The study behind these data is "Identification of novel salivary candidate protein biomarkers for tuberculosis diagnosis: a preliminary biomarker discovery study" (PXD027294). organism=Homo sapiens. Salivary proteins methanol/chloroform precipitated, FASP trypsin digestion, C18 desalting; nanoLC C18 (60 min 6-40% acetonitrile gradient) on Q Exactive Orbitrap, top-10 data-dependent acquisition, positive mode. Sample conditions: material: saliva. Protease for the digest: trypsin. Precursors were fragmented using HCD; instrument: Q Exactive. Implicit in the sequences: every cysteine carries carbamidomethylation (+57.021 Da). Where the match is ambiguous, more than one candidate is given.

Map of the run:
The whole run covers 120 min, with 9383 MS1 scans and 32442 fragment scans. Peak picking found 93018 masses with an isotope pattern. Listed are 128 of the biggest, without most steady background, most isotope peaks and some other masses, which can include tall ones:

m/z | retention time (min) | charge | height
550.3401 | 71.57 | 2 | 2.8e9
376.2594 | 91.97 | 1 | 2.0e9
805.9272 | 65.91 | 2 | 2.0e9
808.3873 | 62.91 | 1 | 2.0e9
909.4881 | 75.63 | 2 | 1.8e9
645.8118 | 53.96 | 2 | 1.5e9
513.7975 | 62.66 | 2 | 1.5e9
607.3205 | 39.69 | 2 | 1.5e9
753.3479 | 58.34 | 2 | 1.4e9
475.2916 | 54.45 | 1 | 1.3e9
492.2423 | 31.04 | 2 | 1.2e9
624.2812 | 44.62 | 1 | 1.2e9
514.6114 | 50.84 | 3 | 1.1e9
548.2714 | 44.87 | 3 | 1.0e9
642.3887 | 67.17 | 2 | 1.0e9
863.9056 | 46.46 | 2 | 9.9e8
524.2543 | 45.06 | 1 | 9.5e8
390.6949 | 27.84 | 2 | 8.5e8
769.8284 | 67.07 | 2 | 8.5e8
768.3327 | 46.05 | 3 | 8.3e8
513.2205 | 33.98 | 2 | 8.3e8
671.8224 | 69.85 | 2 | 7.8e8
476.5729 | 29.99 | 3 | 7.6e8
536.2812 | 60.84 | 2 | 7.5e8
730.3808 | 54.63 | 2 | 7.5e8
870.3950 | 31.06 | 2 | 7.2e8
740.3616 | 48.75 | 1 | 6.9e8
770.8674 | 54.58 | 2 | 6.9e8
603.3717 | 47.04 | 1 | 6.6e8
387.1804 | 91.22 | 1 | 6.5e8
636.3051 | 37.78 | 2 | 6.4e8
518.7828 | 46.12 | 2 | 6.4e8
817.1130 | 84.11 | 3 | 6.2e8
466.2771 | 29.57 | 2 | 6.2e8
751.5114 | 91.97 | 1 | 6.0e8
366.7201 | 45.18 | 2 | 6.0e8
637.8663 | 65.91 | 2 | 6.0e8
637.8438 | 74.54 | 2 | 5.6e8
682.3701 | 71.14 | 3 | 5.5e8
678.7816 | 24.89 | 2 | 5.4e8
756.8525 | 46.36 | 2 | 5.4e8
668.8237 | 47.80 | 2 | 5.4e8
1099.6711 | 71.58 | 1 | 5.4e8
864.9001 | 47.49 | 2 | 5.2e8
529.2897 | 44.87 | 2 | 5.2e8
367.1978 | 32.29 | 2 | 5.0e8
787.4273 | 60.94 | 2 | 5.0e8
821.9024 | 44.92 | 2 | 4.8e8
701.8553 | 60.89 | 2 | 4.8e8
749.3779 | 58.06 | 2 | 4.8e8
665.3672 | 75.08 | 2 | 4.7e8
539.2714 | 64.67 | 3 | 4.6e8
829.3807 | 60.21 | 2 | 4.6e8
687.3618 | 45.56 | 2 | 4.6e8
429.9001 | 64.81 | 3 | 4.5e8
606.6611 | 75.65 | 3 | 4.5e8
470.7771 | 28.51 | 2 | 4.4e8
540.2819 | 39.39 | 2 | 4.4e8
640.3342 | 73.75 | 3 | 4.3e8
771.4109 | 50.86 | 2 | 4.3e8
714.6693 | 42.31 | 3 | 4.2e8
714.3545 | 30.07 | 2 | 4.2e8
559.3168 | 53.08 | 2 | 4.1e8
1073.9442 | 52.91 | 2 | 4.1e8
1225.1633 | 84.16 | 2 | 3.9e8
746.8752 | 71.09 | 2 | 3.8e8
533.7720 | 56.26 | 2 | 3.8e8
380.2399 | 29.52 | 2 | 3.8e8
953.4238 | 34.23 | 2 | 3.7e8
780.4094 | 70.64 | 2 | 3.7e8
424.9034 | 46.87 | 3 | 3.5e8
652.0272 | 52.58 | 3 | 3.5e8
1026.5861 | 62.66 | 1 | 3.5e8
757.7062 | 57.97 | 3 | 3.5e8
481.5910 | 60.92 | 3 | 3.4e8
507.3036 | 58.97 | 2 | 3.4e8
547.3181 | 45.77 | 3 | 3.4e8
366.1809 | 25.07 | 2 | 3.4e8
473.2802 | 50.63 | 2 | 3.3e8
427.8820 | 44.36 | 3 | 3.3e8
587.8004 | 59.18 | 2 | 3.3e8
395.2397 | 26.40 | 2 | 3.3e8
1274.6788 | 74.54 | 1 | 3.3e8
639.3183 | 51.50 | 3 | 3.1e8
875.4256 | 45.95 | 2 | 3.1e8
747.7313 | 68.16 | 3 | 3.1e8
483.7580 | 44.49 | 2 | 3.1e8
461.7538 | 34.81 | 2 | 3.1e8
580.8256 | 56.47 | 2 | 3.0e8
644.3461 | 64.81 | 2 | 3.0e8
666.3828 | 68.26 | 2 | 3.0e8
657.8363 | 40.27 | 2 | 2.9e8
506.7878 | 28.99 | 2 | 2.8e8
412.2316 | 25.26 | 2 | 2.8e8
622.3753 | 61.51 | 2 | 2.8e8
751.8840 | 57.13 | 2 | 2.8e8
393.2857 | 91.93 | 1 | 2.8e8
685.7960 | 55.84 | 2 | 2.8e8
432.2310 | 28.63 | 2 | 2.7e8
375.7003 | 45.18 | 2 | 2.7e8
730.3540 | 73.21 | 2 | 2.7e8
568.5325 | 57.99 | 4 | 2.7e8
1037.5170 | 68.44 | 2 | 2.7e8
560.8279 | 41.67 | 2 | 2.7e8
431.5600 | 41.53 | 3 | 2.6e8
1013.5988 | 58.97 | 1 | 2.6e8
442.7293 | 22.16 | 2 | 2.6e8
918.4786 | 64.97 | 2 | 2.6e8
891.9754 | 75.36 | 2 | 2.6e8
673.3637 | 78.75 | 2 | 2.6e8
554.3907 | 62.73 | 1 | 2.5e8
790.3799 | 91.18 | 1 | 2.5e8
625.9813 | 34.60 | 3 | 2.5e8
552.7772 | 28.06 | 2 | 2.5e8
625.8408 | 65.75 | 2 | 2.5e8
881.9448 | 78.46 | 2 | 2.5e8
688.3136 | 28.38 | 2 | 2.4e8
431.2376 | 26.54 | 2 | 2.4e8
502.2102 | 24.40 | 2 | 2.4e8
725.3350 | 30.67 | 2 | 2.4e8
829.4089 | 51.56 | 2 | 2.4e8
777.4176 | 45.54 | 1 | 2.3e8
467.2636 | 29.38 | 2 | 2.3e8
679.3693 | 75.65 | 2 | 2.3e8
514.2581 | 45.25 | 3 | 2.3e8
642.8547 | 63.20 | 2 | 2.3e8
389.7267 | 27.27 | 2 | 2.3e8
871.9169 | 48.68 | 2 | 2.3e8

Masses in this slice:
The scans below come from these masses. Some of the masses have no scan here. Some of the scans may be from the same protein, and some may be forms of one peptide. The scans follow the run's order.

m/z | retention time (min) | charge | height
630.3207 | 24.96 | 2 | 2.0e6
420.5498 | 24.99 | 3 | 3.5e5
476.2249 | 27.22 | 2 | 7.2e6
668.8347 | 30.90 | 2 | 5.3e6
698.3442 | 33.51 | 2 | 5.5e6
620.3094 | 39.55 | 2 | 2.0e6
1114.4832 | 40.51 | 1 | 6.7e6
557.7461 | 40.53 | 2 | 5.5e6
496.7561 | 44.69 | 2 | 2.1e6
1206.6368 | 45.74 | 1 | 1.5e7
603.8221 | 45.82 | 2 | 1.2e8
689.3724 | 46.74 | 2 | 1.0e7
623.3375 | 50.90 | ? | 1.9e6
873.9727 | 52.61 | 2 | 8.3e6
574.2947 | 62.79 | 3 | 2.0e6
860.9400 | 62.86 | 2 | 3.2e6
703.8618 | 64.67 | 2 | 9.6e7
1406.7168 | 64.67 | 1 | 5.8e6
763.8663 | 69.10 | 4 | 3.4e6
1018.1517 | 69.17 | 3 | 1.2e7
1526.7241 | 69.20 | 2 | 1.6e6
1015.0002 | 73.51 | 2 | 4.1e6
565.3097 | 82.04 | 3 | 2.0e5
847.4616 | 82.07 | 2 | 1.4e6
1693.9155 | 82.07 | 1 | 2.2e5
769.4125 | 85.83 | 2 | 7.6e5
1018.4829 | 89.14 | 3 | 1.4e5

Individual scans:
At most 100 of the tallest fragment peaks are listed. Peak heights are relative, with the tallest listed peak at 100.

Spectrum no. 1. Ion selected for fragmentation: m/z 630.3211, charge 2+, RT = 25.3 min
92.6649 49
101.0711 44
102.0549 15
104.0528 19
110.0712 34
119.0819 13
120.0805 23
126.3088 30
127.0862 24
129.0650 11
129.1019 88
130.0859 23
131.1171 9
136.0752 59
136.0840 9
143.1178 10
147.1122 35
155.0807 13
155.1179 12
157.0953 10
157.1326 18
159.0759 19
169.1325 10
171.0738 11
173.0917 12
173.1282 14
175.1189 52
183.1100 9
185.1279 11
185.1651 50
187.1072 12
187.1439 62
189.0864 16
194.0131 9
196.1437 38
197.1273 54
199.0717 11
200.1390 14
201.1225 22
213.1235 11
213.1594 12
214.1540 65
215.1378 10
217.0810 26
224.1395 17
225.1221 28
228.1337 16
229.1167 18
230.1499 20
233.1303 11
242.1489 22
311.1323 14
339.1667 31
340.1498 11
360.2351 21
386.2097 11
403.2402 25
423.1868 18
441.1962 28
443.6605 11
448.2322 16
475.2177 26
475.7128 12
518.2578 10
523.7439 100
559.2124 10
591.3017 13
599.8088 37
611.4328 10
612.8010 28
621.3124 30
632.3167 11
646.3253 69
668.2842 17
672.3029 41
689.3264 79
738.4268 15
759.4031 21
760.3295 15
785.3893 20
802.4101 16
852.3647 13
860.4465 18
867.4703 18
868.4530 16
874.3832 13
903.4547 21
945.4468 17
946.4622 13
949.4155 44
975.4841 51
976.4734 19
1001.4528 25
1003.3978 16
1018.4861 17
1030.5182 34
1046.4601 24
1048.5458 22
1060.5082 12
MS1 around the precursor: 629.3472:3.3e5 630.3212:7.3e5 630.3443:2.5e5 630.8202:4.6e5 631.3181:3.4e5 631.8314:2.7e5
Proposed peptide: QLDTLGNDK(+43.01)GR [0.90]
Source protein: Keratin, type II cytoskeletal 4 (KRT4, P19013) (or a close relative), a common contaminant
Annotation:
m/z 101.0711: a1
m/z 175.1189: y1
m/z 214.1540: a2
m/z 224.1395: b2-H2O
m/z 225.1221: b2-NH3
m/z 242.1489: b2
m/z 339.1667: b3-H2O
m/z 340.1498: b3-NH3
m/z 386.2097: y3-NH3
m/z 403.2402: y3
m/z 441.1962: b4-NH3
m/z 621.3124: p-H2O++
m/z 632.3167: y5
m/z 672.3029: y6-NH3
m/z 689.3264: y6
m/z 785.3893: y7-NH3
m/z 802.4101: y7
m/z 903.4547: y8
m/z 1001.4528: y9-NH3
m/z 1018.4861: y9

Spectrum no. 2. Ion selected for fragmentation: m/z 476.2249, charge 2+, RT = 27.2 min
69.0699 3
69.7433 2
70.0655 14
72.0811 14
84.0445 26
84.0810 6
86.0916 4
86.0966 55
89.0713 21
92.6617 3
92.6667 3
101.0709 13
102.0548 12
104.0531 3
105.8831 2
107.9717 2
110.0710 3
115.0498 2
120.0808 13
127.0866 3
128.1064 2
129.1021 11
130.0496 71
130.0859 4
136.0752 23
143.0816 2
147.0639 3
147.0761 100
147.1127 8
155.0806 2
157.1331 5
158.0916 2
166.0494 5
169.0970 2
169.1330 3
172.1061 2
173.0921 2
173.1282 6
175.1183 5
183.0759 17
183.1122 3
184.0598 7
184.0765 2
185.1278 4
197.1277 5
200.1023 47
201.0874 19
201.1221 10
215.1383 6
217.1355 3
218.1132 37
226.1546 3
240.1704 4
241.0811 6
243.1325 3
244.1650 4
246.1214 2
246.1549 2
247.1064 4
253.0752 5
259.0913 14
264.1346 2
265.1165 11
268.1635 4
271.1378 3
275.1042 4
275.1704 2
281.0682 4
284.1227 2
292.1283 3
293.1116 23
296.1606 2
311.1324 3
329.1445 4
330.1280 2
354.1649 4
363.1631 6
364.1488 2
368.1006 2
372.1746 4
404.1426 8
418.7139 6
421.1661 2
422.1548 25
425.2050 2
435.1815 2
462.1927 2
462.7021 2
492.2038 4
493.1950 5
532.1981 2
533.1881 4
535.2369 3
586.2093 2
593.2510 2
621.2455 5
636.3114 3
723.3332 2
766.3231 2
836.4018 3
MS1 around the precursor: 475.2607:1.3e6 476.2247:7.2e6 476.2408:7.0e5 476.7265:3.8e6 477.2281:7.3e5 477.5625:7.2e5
Proposed peptide: AQYEEIAQ [0.98]
Source protein: Keratin, type II cytoskeletal 4 (KRT4, P19013) (or a close relative), a common contaminant
Annotation:
m/z 84.0445: E-H2O immonium
m/z 86.0966: L/I immonium
m/z 101.0709: Q immonium
m/z 102.0548: E immonium
m/z 130.0496: y1-NH3
m/z 136.0752: Y immonium
m/z 147.0761: y1
m/z 157.1331: int(IA-CO)
m/z 172.1061: a2
m/z 183.0759: b2-NH3
m/z 185.1278: int(IA)
m/z 200.1023: b2
m/z 201.0874: y2-NH3
m/z 215.1383: int(EI-CO)
m/z 218.1132: y2
m/z 241.0811: int(EE-H2O)
m/z 243.1325: int(EI)
m/z 259.0913: int(EE)
m/z 264.1346: int(QY-CO)
m/z 265.1165: int(YE-CO)
m/z 292.1283: int(QY)
m/z 293.1116: int(YE)
m/z 354.1649: int(EEI-H2O)
m/z 363.1631: b3
m/z 372.1746: int(EEI)
m/z 404.1426: int(YEE-H2O)
m/z 421.1661: int(QYE)
m/z 422.1548: int(YEE)
m/z 492.2038: b4
m/z 535.2369: int(YEEI)
m/z 593.2510: a5
m/z 621.2455: b5

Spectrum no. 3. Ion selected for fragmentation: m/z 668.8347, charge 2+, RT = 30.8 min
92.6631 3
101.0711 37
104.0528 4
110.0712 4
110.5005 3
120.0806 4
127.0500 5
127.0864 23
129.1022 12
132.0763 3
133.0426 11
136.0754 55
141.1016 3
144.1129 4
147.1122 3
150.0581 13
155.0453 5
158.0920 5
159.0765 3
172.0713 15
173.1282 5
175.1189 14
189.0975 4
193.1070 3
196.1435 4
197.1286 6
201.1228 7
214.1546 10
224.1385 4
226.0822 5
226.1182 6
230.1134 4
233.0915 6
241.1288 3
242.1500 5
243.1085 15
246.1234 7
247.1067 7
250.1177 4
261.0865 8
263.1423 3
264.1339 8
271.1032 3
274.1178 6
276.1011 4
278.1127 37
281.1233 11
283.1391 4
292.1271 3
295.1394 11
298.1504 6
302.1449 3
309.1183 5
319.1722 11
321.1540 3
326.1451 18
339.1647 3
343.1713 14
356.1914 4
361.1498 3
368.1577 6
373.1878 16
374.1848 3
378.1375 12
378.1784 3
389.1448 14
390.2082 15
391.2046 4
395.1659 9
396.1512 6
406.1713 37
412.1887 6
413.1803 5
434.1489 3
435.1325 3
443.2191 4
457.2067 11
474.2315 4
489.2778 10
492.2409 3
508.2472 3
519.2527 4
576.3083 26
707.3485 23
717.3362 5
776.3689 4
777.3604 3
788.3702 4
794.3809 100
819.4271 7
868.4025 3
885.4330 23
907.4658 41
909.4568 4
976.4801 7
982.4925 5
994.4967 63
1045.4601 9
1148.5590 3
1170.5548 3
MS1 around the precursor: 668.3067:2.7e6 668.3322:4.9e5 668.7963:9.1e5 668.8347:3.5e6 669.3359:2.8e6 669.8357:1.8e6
Proposed peptide: GNK(+43.01)SISMSVAGSR [0.90]
Source protein: Keratin, type II cytoskeletal 4 (KRT4, P19013) (or a close relative), a common contaminant
Annotation:
m/z 104.0528: M immonium
m/z 155.0453: b2-NH3
m/z 158.0920: y1-NH3
m/z 172.0713: b2
m/z 173.1282: int(SI-CO)
m/z 175.1189: y1
m/z 201.1228: int(SI)
m/z 302.1449: y3-NH3
m/z 319.1722: y3
m/z 326.1451: b3-NH3
m/z 343.1713: b3
m/z 390.2082: y4
m/z 412.1887: b4-H2O
m/z 413.1803: b4-NH3
m/z 474.2315: b9++
m/z 489.2778: y5
m/z 576.3083: y6
m/z 707.3485: y7
m/z 776.3689: y8-H2O
m/z 777.3604: y8-NH3
m/z 794.3809: y8
m/z 907.4658: y9
m/z 976.4801: y10-H2O
m/z 994.4967: y10

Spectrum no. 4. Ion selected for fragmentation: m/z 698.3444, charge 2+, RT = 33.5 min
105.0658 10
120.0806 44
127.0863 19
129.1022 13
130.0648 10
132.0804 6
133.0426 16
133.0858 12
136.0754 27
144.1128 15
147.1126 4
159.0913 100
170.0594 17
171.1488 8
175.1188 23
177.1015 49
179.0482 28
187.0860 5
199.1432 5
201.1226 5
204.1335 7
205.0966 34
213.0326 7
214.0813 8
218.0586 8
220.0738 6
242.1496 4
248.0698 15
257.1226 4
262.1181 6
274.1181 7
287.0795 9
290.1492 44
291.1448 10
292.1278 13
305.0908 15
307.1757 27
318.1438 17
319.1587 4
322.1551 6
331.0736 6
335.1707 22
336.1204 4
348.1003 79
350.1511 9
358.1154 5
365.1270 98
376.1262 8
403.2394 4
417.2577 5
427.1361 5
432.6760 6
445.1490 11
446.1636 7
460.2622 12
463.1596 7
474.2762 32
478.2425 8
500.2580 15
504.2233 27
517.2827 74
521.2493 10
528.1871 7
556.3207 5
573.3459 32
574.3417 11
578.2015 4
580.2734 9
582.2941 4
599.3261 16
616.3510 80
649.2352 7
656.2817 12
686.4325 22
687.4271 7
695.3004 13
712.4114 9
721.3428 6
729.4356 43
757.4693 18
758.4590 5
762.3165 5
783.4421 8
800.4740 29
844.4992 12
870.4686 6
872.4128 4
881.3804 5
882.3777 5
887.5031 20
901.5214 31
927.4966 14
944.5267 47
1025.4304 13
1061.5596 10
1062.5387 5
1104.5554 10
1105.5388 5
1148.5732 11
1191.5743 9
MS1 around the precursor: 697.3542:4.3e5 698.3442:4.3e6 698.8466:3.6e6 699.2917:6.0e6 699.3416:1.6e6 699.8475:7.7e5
Proposed peptide: GFSCGSAIVGGGK(+43.01)R [0.90]
Source protein: Keratin, type II cytoskeletal 4 (KRT4, P19013) (or a close relative), a common contaminant
Annotation:
m/z 120.0806: F immonium
m/z 133.0426: C(cam) immonium
m/z 175.1188: y1
m/z 177.1015: a2
m/z 187.0860: b2-H2O
m/z 205.0966: b2
m/z 274.1181: b3-H2O
m/z 287.0795: int(SCG-H2O)
m/z 292.1278: b3
m/z 305.0908: int(SCG)
m/z 376.1262: int(CGSA)
m/z 403.2394: y3
m/z 460.2622: y4
m/z 500.2580: y5-NH3
m/z 517.2827: y5
m/z 578.2015: b6-H2O
m/z 599.3261: y6-NH3
m/z 616.3510: y6
m/z 649.2352: b7-H2O
m/z 712.4114: y7-NH3
m/z 729.4356: y7
m/z 762.3165: b8-H2O
m/z 783.4421: y8-NH3
m/z 800.4740: y8
m/z 870.4686: y9-NH3
m/z 887.5031: y9
m/z 927.4966: y10-NH3
m/z 944.5267: y10
m/z 1104.5554: y11

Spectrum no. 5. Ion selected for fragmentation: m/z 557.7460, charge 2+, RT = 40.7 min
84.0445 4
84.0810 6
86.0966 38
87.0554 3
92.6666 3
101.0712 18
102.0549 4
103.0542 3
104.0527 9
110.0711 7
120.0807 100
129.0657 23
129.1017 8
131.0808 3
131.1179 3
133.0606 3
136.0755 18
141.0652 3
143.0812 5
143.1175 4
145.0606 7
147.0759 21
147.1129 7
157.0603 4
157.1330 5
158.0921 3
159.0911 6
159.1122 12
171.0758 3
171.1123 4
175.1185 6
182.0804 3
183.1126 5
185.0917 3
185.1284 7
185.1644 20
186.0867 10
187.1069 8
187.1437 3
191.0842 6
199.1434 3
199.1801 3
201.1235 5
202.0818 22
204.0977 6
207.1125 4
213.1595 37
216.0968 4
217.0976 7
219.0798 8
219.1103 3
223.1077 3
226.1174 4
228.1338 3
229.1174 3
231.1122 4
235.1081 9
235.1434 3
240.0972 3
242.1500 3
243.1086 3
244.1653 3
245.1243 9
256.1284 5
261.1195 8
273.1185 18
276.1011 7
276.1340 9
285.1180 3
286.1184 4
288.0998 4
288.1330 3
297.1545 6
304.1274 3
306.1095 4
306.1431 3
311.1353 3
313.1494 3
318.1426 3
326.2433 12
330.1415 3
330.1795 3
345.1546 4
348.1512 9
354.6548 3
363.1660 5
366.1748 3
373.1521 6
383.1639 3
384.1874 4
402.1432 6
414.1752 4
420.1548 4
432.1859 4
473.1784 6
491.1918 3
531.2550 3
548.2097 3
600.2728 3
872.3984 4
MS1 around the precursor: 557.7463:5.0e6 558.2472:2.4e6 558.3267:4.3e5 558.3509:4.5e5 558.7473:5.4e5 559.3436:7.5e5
Proposed peptide: GAFSSVSMSGGAG [0.99]
Source protein: Keratin, type II cytoskeletal 4 (KRT4, P19013) (or a close relative), a common contaminant
Annotation:
m/z 101.0712: a2
m/z 104.0527: M immonium
m/z 120.0807: F immonium
m/z 129.0657: b2
m/z 147.0759: y2
m/z 186.0867: y3-H2O
m/z 202.0818: int(SGG)
m/z 204.0977: y3
m/z 243.1086: y4-H2O
m/z 261.1195: y4
m/z 273.1185: int(SGGA)
m/z 276.1011: int(MSG)
m/z 276.1340: b3
m/z 288.0998: int(SMS-H2O)
m/z 288.1330: int(AFS-H2O)
m/z 306.1095: int(SMS)
m/z 306.1431: int(AFS)
m/z 330.1415: y5-H2O
m/z 345.1546: b4-H2O
m/z 348.1512: y5
m/z 363.1660: b4
m/z 432.1859: b5-H2O
m/z 531.2550: b6-H2O
m/z 548.2097: y7-H2O

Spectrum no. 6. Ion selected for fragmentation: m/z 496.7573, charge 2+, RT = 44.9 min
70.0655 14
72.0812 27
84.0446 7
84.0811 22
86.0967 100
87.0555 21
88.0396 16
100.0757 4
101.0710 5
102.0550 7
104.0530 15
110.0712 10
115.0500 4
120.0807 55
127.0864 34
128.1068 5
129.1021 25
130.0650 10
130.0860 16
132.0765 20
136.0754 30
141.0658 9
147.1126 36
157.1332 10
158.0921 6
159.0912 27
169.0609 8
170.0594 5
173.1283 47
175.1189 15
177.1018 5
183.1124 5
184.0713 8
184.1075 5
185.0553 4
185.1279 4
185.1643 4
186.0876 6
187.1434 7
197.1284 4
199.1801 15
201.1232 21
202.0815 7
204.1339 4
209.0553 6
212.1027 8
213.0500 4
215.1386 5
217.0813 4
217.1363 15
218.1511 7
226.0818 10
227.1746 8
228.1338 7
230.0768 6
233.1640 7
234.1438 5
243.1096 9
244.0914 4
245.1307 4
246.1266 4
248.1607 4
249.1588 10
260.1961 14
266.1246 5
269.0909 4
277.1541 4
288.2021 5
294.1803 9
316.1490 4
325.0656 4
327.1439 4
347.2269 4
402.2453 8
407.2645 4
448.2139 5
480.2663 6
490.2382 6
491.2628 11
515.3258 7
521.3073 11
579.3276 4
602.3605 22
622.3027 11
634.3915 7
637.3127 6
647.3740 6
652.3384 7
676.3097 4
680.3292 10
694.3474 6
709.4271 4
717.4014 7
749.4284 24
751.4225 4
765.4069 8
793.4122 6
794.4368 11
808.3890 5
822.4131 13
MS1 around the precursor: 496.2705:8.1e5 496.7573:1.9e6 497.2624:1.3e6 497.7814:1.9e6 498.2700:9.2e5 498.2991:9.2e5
Proposed peptide: NDEINFLK [0.90]
Source protein: Keratin, type II cytoskeletal 4 (KRT4, P19013) (or a close relative), a common contaminant
Annotation:
m/z 84.0446: E-H2O immonium
m/z 84.0811: K-NH3 immonium
m/z 86.0967: L/I immonium
m/z 87.0555: a1
m/z 88.0396: D immonium
m/z 102.0550: E immonium
m/z 120.0807: F immonium
m/z 129.1021: y1-H2O
m/z 130.0860: y1-NH3
m/z 147.1126: y1
m/z 202.0815: a2
m/z 213.0500: b2-NH3
m/z 230.0768: b2
m/z 260.1961: y2
m/z 407.2645: y3
m/z 521.3073: y4
m/z 634.3915: y5

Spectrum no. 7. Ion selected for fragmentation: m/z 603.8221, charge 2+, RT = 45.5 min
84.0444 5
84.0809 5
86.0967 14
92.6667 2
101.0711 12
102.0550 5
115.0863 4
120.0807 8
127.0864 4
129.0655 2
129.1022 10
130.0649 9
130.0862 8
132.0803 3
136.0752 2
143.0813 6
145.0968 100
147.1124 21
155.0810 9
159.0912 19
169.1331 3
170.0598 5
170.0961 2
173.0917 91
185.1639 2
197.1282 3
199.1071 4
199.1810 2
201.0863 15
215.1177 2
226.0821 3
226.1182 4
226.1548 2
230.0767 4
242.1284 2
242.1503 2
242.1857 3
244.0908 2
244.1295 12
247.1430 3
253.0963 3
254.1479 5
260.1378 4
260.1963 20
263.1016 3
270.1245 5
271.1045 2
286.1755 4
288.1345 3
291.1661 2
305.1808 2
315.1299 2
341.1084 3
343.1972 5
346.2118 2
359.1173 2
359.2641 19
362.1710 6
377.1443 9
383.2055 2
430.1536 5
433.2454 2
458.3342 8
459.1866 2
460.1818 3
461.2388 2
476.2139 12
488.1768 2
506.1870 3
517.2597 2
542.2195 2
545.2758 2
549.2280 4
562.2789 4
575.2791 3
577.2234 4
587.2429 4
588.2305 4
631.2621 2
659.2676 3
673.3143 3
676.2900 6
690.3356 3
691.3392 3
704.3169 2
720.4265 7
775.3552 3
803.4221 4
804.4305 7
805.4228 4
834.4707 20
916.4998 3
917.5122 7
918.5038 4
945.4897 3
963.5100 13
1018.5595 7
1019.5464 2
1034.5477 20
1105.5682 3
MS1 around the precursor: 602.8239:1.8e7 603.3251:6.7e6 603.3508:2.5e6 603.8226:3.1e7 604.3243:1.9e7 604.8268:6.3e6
Proposed peptide: TAAENDFVVLK [0.99]
Source protein: Keratin, type II cytoskeletal 4 (KRT4, P19013) (or a close relative), a common contaminant
Annotation:
m/z 84.0444: E-H2O immonium
m/z 84.0809: K-NH3 immonium
m/z 86.0967: L/I immonium
m/z 102.0550: E immonium
m/z 115.0863: int(AA-CO)
m/z 120.0807: F immonium
m/z 129.1022: y1-H2O
m/z 130.0862: y1-NH3
m/z 143.0813: int(AA)
m/z 145.0968: a2
m/z 147.1124: y1
m/z 155.0810: b2-H2O
m/z 173.0917: b2
m/z 201.0863: int(AE)
m/z 226.0821: int(EN-H2O)
m/z 226.1182: b3-H2O
m/z 230.0767: int(ND)
m/z 242.1857: y2-H2O
m/z 244.0908: int(EN)
m/z 244.1295: b3
m/z 247.1430: int(FV)
m/z 260.1963: y2
m/z 263.1016: int(DF)
m/z 315.1299: int(AEN)
m/z 341.1084: int(END-H2O)
m/z 346.2118: int(FVV)
m/z 359.1173: int(END)
m/z 359.2641: y3
m/z 362.1710: int(DFV)
m/z 377.1443: int(NDF)
m/z 430.1536: int(AEND)
m/z 458.3342: y4
m/z 461.2388: int(DFVV)
m/z 476.2139: int(NDFV)
m/z 506.1870: int(ENDF)
m/z 720.4265: y6
m/z 834.4707: y7
m/z 963.5100: y8
m/z 1034.5477: y9

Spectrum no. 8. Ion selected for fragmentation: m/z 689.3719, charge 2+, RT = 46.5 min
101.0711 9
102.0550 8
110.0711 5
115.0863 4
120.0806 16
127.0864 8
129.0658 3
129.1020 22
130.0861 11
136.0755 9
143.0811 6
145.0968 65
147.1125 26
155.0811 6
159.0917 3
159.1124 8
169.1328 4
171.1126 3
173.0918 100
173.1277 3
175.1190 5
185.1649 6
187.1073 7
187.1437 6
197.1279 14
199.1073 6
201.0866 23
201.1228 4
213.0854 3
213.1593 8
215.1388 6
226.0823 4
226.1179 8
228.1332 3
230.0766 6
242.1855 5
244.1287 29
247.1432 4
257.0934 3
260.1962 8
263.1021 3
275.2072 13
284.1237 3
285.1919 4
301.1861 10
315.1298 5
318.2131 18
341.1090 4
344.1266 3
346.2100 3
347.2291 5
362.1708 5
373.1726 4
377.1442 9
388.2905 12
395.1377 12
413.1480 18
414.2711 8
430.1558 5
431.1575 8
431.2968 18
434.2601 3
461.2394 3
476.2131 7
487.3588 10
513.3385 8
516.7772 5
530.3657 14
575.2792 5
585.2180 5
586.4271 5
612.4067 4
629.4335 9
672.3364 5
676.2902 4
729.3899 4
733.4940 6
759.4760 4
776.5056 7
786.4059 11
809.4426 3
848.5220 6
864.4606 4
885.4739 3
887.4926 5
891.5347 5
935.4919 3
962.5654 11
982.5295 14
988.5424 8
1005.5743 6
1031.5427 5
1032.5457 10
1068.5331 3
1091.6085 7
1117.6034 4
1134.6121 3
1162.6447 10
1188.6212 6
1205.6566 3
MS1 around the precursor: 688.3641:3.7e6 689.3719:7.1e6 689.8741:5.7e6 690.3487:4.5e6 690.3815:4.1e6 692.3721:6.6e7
Relative to scan 7, the neutral mass is about 171.10 Da heavier. Recurring here: scan 7's b2, b3 and y1. Moved by the same mass: that scan's y2 to 431.2968 (y3 here), y3 to 530.3657 (y4 here), y4 to 629.4335 (y5 here), y6 to 891.5347 (y7 here), y7 to 1005.5743 (y8 here).
Proposed peptide: TAAENDFVVLK(+43.01)K [0.90]
Source protein: Keratin, type II cytoskeletal 4 (KRT4, P19013) (or a close relative), a common contaminant
Annotation:
m/z 102.0550: E immonium
m/z 115.0863: int(AA-CO)
m/z 120.0806: F immonium
m/z 129.1020: y1-H2O
m/z 130.0861: y1-NH3
m/z 143.0811: int(AA)
m/z 145.0968: a2
m/z 147.1125: y1
m/z 155.0811: b2-H2O
m/z 173.0918: b2
m/z 185.1649: int(VL-CO)
m/z 201.0866: int(AE)
m/z 213.1593: int(VL)
m/z 226.1179: b3-H2O
m/z 230.0766: int(ND)
m/z 244.1287: b3
m/z 247.1432: int(FV)
m/z 263.1021: int(DF)
m/z 285.1919: int(LK(+43.01))
m/z 301.1861: y2-NH3
m/z 315.1298: int(AEN)
m/z 318.2131: y2
m/z 346.2100: int(FVV)
m/z 362.1708: int(DFV)
m/z 373.1726: b4
m/z 377.1442: int(NDF)
m/z 414.2711: y3-NH3
m/z 430.1558: int(AEND)
m/z 431.2968: y3
m/z 461.2394: int(DFVV)
m/z 476.2131: int(NDFV)
m/z 513.3385: y4-NH3
m/z 530.3657: y4
m/z 585.2180: b6-NH3
m/z 612.4067: y5-NH3
m/z 629.4335: y5
m/z 759.4760: y6-NH3
m/z 776.5056: y6
m/z 891.5347: y7
m/z 988.5424: y8-NH3
m/z 1005.5743: y8
m/z 1134.6121: y9
m/z 1188.6212: y10-NH3
m/z 1205.6566: y10

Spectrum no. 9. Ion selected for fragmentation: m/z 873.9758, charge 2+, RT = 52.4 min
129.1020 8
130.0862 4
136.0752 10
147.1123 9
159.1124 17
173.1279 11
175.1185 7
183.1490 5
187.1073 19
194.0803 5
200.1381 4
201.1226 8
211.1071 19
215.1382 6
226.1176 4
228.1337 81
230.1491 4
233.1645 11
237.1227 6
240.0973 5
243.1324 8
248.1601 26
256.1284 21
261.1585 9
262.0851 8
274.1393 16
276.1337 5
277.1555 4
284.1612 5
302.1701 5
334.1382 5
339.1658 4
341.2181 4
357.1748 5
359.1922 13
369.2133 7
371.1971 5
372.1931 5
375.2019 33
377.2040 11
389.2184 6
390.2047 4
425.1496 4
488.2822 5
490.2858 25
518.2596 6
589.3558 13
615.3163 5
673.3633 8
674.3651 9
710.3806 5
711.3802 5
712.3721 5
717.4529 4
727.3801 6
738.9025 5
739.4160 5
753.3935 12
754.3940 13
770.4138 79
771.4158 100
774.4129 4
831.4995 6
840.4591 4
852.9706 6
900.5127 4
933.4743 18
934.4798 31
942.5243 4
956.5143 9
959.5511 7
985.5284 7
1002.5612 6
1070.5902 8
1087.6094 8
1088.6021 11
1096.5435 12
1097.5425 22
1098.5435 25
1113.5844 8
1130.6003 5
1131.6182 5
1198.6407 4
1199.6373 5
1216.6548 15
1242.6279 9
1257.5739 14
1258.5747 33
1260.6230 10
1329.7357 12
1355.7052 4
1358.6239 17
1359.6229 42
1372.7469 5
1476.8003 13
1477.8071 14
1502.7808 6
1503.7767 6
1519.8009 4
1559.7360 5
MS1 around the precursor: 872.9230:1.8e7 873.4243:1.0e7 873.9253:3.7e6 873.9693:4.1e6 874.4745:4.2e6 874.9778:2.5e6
Proposed peptide: no reliable match

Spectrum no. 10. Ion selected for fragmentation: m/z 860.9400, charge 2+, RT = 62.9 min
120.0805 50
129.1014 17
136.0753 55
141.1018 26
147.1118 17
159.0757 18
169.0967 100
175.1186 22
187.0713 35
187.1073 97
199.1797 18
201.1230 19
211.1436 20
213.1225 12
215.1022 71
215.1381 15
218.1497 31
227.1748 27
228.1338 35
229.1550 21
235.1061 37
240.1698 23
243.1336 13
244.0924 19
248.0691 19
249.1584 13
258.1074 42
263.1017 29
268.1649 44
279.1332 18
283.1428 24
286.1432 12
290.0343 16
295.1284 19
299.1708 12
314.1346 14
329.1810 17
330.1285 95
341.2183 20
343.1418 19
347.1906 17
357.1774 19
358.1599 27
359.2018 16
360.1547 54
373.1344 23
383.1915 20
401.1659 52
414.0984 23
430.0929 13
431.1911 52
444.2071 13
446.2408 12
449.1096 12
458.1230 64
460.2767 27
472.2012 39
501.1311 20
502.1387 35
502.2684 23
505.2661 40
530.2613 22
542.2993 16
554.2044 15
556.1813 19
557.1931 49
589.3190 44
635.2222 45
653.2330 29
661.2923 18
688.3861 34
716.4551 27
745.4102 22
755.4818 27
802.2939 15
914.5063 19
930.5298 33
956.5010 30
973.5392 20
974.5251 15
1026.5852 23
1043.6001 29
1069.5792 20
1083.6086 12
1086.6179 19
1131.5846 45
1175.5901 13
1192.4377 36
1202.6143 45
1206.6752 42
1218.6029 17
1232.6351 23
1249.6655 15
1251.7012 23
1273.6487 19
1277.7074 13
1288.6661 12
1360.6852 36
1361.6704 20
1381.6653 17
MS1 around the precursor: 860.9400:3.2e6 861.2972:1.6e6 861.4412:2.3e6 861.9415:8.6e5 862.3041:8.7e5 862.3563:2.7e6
Proposed peptide: DVDAAYLNK(+43.01)VELEAK [0.90]
Source protein: Keratin, type II cytoskeletal 4 (KRT4, P19013) (or a close relative), a common contaminant
Annotation:
m/z 129.1014: y1-H2O
m/z 136.0753: Y immonium
m/z 147.1118: y1
m/z 187.1073: a2
m/z 201.1230: y2-NH3
m/z 215.1022: b2
m/z 218.1497: y2
m/z 258.1074: int(DAA)
m/z 329.1810: y3-H2O
m/z 330.1285: b3
m/z 347.1906: y3
m/z 357.1774: int(VDAA)
m/z 401.1659: b4
m/z 444.2071: a5
m/z 460.2767: y4
m/z 472.2012: b5
m/z 589.3190: y5
m/z 688.3861: y6
m/z 956.5010: y8-NH3
m/z 973.5392: y8
m/z 1069.5792: y9-NH3
m/z 1086.6179: y9
m/z 1232.6351: y10-NH3
m/z 1249.6655: y10

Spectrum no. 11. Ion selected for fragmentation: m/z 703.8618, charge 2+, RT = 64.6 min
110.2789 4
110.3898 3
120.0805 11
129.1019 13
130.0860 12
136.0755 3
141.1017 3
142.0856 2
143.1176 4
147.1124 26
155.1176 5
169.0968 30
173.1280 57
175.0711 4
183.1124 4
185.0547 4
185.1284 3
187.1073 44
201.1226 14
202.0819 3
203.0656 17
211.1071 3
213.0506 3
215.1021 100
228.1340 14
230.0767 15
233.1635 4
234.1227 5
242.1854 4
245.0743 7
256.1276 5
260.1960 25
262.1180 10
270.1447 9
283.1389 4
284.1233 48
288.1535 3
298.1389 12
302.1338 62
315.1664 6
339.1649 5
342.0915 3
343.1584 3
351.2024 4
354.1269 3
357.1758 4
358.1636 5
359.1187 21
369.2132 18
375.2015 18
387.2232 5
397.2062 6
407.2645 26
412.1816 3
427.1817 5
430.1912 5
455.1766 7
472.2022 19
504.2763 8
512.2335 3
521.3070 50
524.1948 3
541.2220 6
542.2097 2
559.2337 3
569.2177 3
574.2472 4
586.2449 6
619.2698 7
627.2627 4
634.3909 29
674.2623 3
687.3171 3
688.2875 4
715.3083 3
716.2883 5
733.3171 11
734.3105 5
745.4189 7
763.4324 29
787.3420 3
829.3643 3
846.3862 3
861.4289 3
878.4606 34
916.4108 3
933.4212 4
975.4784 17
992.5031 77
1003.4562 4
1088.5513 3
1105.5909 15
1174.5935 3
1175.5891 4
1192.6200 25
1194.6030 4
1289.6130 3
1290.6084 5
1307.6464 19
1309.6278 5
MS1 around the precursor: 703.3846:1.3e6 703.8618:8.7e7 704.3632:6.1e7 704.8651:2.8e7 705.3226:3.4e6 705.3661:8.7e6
Relative to scan 6, the neutral mass is about 414.21 Da heavier. The peaks in common include scan 6's y1, y2, y3, y4 and y5.
Proposed peptide: VDSLNDEINFLK [0.99]
Source protein: Keratin, type II cytoskeletal 4 (KRT4, P19013) (or a close relative), a common contaminant
Annotation:
m/z 120.0805: F immonium
m/z 129.1019: y1-H2O
m/z 130.0860: y1-NH3
m/z 147.1124: y1
m/z 173.1280: int(SL-CO)
m/z 175.0711: int(DS-CO)
m/z 183.1124: int(SL-H2O)
m/z 185.0547: int(DS-H2O)
m/z 187.1073: a2
m/z 201.1226: int(SL)
m/z 202.0819: int(ND-CO)
m/z 203.0656: int(DS)
m/z 215.1021: b2
m/z 228.1340: int(LN)
m/z 230.0767: int(ND)
m/z 234.1227: int(NF-CO)
m/z 242.1854: y2-H2O
m/z 245.0743: int(DE)
m/z 260.1960: y2
m/z 262.1180: int(NF)
m/z 284.1233: b3-H2O
m/z 302.1338: b3
m/z 315.1664: int(SLN)
m/z 339.1649: int(EIN-H2O)
m/z 343.1584: int(LND)
m/z 357.1758: int(EIN)
m/z 359.1187: int(NDE)
m/z 375.2015: int(INF)
m/z 397.2062: b4-H2O
m/z 407.2645: y3
m/z 430.1912: int(DSLN)
m/z 472.2022: int(LNDE)
m/z 504.2763: y4-NH3
m/z 512.2335: b5-NH3
m/z 521.3070: y4
m/z 627.2627: b6-NH3
m/z 634.3909: y5
m/z 745.4189: y6-H2O
m/z 763.4324: y6
m/z 861.4289: y7-NH3
m/z 878.4606: y7
m/z 975.4784: y8-NH3
m/z 992.5031: y8
m/z 1088.5513: y9-NH3
m/z 1105.5909: y9
m/z 1175.5891: y10-NH3
m/z 1192.6200: y10
m/z 1290.6084: y11-NH3
m/z 1307.6464: y11

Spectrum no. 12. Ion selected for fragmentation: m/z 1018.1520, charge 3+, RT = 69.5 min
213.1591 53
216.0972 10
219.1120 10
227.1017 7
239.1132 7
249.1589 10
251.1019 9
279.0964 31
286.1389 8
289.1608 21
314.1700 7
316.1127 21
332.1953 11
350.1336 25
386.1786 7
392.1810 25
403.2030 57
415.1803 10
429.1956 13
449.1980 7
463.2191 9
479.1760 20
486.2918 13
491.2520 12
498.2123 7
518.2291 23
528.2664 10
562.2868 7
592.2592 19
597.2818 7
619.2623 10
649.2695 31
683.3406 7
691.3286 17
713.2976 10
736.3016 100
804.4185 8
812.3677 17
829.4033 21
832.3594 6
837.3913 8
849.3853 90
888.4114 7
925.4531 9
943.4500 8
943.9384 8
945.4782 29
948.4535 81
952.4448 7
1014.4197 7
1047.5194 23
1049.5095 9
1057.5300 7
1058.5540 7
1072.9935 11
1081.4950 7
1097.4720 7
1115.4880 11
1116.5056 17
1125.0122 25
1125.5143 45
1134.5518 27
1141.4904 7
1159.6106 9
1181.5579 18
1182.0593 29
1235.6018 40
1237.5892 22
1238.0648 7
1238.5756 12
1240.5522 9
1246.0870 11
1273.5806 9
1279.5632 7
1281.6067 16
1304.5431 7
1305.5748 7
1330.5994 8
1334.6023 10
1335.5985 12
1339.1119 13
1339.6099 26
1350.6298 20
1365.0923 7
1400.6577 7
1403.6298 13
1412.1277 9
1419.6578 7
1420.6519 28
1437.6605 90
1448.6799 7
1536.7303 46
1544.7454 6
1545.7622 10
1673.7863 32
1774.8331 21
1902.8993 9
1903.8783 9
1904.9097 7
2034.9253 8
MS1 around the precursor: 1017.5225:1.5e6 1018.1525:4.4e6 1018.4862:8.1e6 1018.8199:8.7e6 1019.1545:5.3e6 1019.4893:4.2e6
Proposed peptide: VLYDAELSQMQTHVSDTSVVLSMDNNR [0.99]
Source protein: Keratin, type II cytoskeletal 4 (KRT4, P19013) (or a close relative), a common contaminant
Annotation:
m/z 213.1591: b2
m/z 216.0972: int(SQ)
m/z 239.1132: int(TH)
m/z 251.1019: y4-NH3++
m/z 279.0964: int(YD)
m/z 289.1608: y2
m/z 314.1700: int(AEL)
m/z 316.1127: int(DAE)
m/z 350.1336: int(YDA)
m/z 386.1786: y3-NH3
m/z 392.1810: int(LYD)
m/z 403.2030: y3
m/z 429.1956: int(DAEL)
m/z 463.2191: int(LYDA)
m/z 479.1760: int(YDAE)
m/z 491.2520: b4
m/z 498.2123: int(MQTH)
m/z 518.2291: y4
m/z 562.2868: b5
m/z 649.2695: y5
m/z 691.3286: b6
m/z 736.3016: y6
m/z 804.4185: b7
m/z 832.3594: y7-NH3
m/z 837.3913: y15++
m/z 849.3853: y7
m/z 948.4535: y8
m/z 1047.5194: y9
m/z 1072.9935: y19-NH3++
m/z 1081.4950: y19++
m/z 1116.5056: y20-NH3++
m/z 1125.0122: y20++
m/z 1125.5143: y20++ isotope
m/z 1134.5518: y10
m/z 1181.5579: y21++
m/z 1182.0593: y21++ isotope
m/z 1235.6018: y11
m/z 1246.0870: y22++
m/z 1281.6067: y23++
m/z 1330.5994: y24-NH3++
m/z 1339.1119: y24++
m/z 1339.6099: y24++ isotope
m/z 1350.6298: y12
m/z 1412.1277: y25-NH3++
m/z 1419.6578: y13-H2O
m/z 1420.6519: y25++
m/z 1437.6605: y13
m/z 1536.7303: y14
m/z 1673.7863: y15
m/z 1774.8331: y16
m/z 1902.8993: y17

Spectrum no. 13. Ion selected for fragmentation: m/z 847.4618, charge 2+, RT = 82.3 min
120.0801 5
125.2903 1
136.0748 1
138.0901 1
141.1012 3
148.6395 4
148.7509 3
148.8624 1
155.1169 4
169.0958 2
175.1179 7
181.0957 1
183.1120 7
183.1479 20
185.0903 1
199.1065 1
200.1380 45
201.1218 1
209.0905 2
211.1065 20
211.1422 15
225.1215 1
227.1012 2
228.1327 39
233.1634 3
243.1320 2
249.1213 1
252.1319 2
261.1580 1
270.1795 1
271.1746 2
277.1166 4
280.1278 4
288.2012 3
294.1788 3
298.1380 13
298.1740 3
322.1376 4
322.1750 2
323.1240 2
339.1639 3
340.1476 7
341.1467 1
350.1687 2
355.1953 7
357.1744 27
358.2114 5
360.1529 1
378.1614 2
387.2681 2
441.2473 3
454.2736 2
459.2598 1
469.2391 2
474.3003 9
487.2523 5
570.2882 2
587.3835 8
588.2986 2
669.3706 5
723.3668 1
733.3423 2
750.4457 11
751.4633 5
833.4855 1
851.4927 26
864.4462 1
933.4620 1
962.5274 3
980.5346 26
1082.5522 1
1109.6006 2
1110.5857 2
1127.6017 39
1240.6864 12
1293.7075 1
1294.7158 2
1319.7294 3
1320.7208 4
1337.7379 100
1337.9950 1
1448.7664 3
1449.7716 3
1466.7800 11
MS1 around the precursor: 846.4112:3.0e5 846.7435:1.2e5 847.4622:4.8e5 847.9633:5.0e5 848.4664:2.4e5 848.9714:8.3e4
Proposed peptide: NLEPLFETYLSVLR [0.99]
Source protein: Keratin, type II cytoskeletal 4 (KRT4, P19013) (or a close relative), a common contaminant
Annotation:
m/z 120.0801: F immonium
m/z 136.0748: Y immonium
m/z 175.1179: y1
m/z 183.1120: int(LS-H2O)
m/z 183.1479: int(PL-CO)
m/z 199.1065: int(EP-CO)
m/z 200.1380: a2
m/z 201.1218: int(LS)
m/z 209.0905: int(EP-H2O)
m/z 211.1065: b2-NH3
m/z 211.1422: int(PL)
m/z 225.1215: int(LE-H2O)
m/z 227.1012: int(EP)
m/z 228.1327: b2
m/z 233.1634: int(LF-CO)
m/z 243.1320: int(LE)
m/z 249.1213: int(FE-CO)
m/z 261.1580: int(LF)
m/z 271.1746: y2-NH3
m/z 277.1166: int(FE)
m/z 288.2012: y2
m/z 339.1639: b3-H2O
m/z 340.1476: b3-NH3
m/z 357.1744: b3
m/z 358.2114: int(PLF)
m/z 360.1529: int(FET-H2O)
m/z 378.1614: int(FET)
m/z 387.2681: y3
m/z 474.3003: y4
m/z 487.2523: int(EPLF)
m/z 587.3835: y5
m/z 588.2986: int(PLFET)
m/z 669.3706: y11++
m/z 750.4457: y6
m/z 833.4855: y7-H2O
m/z 851.4927: y7
m/z 962.5274: y8-H2O
m/z 980.5346: y8
m/z 1109.6006: y9-H2O
m/z 1110.5857: y9-NH3
m/z 1127.6017: y9
m/z 1240.6864: y10
m/z 1319.7294: y11-H2O
m/z 1320.7208: y11-NH3
m/z 1337.7379: y11
m/z 1448.7664: y12-H2O
m/z 1449.7716: y12-H2O isotope
m/z 1466.7800: y12

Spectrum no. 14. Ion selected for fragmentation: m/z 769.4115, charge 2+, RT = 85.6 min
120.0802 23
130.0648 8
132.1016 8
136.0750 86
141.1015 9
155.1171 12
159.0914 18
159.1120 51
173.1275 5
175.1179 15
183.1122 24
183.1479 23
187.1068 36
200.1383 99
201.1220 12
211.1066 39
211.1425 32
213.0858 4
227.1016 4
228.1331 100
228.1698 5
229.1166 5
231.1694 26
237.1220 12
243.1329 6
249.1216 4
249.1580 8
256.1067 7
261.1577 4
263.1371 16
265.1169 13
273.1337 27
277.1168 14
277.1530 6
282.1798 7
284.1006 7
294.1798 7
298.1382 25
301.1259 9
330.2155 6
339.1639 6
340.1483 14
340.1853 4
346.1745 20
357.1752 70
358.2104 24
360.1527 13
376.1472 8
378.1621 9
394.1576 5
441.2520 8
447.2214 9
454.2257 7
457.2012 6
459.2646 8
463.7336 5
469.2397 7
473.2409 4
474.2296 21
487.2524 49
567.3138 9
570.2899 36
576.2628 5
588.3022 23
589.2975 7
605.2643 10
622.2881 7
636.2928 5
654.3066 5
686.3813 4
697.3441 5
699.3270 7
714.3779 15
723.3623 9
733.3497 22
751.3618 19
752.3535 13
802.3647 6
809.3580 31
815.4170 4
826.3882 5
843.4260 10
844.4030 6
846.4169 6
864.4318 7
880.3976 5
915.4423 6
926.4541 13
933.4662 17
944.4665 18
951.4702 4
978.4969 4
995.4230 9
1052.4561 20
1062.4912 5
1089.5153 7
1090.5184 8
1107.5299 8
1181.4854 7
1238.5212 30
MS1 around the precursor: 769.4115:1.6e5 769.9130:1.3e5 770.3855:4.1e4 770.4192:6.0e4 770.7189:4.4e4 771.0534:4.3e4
Relative to scan 13, the neutral mass is about 156.10 Da lighter. Shared peaks include that scan's b2 and b3. Shifted by that mass: that scan's y2 to 132.1016 (y1 here), y3 to 231.1694 (y2 here).
Proposed peptide: NLEPLFETYLSVL [0.99]
Source protein: Keratin, type II cytoskeletal 4 (KRT4, P19013) (or a close relative), a common contaminant
Annotation:
m/z 120.0802: F immonium
m/z 132.1016: y1
m/z 136.0750: Y immonium
m/z 200.1383: a2
m/z 211.1066: b2-NH3
m/z 228.1331: b2
m/z 231.1694: y2
m/z 339.1639: b3-H2O
m/z 340.1483: b3-NH3
m/z 340.1853: int(LEP)
m/z 357.1752: b3
m/z 358.2104: int(PLF)
m/z 360.1527: int(FET-H2O)
m/z 376.1472: int(ETY-H2O)
m/z 378.1621: int(FET)
m/z 394.1576: int(ETY)
m/z 454.2257: b4
m/z 487.2524: int(EPLF)
m/z 567.3138: b5
m/z 588.3022: int(PLFET)
m/z 686.3813: a6
m/z 714.3779: b6
m/z 751.3618: int(PLFETY)
m/z 826.3882: b7-NH3
m/z 843.4260: b7
m/z 926.4541: b8-H2O
m/z 944.4665: b8
m/z 1089.5153: b9-H2O
m/z 1090.5184: b9-H2O isotope
m/z 1107.5299: b9

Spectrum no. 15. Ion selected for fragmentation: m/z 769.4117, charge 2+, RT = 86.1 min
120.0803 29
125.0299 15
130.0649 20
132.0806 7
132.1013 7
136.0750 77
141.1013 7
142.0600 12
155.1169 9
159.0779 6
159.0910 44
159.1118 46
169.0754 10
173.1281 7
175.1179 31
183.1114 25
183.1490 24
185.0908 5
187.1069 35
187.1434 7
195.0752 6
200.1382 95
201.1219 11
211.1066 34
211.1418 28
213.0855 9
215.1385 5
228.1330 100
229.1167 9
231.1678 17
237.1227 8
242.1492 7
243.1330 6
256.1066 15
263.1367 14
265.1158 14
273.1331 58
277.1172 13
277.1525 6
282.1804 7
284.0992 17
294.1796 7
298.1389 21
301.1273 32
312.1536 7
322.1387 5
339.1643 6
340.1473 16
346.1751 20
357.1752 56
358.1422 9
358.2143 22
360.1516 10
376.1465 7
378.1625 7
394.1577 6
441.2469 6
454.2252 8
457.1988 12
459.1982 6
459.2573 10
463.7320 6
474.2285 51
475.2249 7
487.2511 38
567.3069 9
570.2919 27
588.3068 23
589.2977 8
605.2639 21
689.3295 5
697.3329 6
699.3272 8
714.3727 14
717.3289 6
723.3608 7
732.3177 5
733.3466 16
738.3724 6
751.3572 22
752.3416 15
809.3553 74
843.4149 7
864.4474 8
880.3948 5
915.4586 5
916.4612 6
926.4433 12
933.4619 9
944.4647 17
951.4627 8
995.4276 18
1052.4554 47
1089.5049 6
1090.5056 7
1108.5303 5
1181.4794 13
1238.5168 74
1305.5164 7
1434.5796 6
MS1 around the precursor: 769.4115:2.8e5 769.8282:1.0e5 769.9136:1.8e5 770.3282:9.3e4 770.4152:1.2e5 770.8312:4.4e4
The same precursor as scan 14. Shared peaks include scan 14's b3, b4, b5, b6, b7, b8, y1 and y2.
Proposed peptide: NLEPLFETYLSVL [0.99]
Source protein: Keratin, type II cytoskeletal 4 (KRT4, P19013) (or a close relative), a common contaminant
Annotation:
m/z 120.0803: F immonium
m/z 132.1013: y1
m/z 136.0750: Y immonium
m/z 200.1382: a2
m/z 211.1066: b2-NH3
m/z 228.1330: b2
m/z 231.1678: y2
m/z 339.1643: b3-H2O
m/z 340.1473: b3-NH3
m/z 357.1752: b3
m/z 360.1516: int(FET-H2O)
m/z 376.1465: int(ETY-H2O)
m/z 378.1625: int(FET)
m/z 394.1577: int(ETY)
m/z 454.2252: b4
m/z 487.2511: int(EPLF)
m/z 567.3069: b5
m/z 714.3727: b6
m/z 751.3572: int(PLFETY)
m/z 843.4149: b7
m/z 926.4433: b8-H2O
m/z 944.4647: b8
m/z 1089.5049: b9-H2O
m/z 1090.5056: b9-NH3

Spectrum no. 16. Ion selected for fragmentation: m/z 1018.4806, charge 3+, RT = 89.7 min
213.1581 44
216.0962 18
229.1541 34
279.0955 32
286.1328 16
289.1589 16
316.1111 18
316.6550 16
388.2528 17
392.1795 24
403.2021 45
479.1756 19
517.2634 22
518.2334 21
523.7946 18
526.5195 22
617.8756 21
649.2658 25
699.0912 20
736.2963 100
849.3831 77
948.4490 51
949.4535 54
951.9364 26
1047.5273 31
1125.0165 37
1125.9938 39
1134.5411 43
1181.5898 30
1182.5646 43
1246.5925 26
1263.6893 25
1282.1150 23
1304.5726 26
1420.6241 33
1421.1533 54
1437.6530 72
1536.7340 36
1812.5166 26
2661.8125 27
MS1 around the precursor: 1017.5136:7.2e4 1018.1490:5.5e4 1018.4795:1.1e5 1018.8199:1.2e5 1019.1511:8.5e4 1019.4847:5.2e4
Proposed peptide: VLYDAELSQMQTHVSDTSVVLSMDNNR via the M+1 peak [0.85]
Source protein: Keratin, type II cytoskeletal 4 (KRT4, P19013) (or a close relative), a common contaminant
Annotation:
m/z 213.1581: b2
m/z 216.0962: int(SQ)
m/z 279.0955: int(YD)
m/z 289.1589: y2
m/z 316.1111: int(DAE)
m/z 392.1795: int(LYD)
m/z 403.2021: y3
m/z 479.1756: int(YDAE)
m/z 518.2334: y4
m/z 649.2658: y5
m/z 736.2963: y6
m/z 849.3831: y7
m/z 948.4490: y8
m/z 949.4535: y8 isotope
m/z 951.9364: y17++
m/z 1047.5273: y9
m/z 1125.0165: y20++
m/z 1134.5411: y10
m/z 1420.6241: y25++
m/z 1437.6530: y13
m/z 1536.7340: y14

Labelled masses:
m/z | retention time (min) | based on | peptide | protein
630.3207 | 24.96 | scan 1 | QLDTLGNDK(+43.01)GR | KRT4 (or a close relative), a contaminant
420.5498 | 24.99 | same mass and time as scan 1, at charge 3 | QLDTLGNDK(+43.01)GR | KRT4 (or a close relative), a contaminant
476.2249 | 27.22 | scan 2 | AQYEEIAQ | KRT4 (or a close relative), a contaminant
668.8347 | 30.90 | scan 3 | GNK(+43.01)SISMSVAGSR | KRT4 (or a close relative), a contaminant
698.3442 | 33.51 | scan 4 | GFSCGSAIVGGGK(+43.01)R | KRT4 (or a close relative), a contaminant
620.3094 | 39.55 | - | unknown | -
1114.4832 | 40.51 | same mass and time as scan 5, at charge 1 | GAFSSVSMSGGAG | KRT4 (or a close relative), a contaminant
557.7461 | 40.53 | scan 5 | GAFSSVSMSGGAG | KRT4 (or a close relative), a contaminant
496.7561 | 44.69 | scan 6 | NDEINFLK | KRT4 (or a close relative), a contaminant
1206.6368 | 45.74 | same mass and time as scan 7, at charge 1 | TAAENDFVVLK | KRT4 (or a close relative), a contaminant
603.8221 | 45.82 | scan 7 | TAAENDFVVLK | KRT4 (or a close relative), a contaminant
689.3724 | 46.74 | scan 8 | TAAENDFVVLK(+43.01)K | KRT4 (or a close relative), a contaminant
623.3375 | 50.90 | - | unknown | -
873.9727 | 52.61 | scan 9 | unknown | -
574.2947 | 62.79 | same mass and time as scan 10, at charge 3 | DVDAAYLNK(+43.01)VELEAK | KRT4 (or a close relative), a contaminant
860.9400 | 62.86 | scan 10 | DVDAAYLNK(+43.01)VELEAK | KRT4 (or a close relative), a contaminant
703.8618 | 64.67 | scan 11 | VDSLNDEINFLK | KRT4 (or a close relative), a contaminant
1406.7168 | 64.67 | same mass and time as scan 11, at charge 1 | VDSLNDEINFLK | KRT4 (or a close relative), a contaminant
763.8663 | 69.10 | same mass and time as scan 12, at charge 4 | VLYDAELSQMQTHVSDTSVVLSMDNNR | KRT4 (or a close relative), a contaminant
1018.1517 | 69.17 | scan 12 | VLYDAELSQMQTHVSDTSVVLSMDNNR | KRT4 (or a close relative), a contaminant
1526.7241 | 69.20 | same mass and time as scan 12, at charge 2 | VLYDAELSQMQTHVSDTSVVLSMDNNR | KRT4 (or a close relative), a contaminant
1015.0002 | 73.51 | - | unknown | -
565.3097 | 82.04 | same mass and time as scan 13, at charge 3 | NLEPLFETYLSVLR | KRT4 (or a close relative), a contaminant
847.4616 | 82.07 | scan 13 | NLEPLFETYLSVLR | KRT4 (or a close relative), a contaminant
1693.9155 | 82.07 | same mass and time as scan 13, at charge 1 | NLEPLFETYLSVLR | KRT4 (or a close relative), a contaminant
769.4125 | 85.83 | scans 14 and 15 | NLEPLFETYLSVL | KRT4 (or a close relative), a contaminant
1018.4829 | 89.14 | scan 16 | VLYDAELSQMQTHVSDTSVVLSMDNNR via the M+1 peak | KRT4 (or a close relative), a contaminant

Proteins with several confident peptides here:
- Scans 1, 2, 3, 4, 5, 6, 7, 8, 10, 11, 12, 13, 14, 15 and 16: 13 peptides of Keratin, type II cytoskeletal 4 (KRT4, P19013), a common contaminant. These scans cover residues 14-40, 57-69, 183-196, 198-208, 235-300 and 313-320 of its 520 residues. 1 of the peptides could also come from a close relative.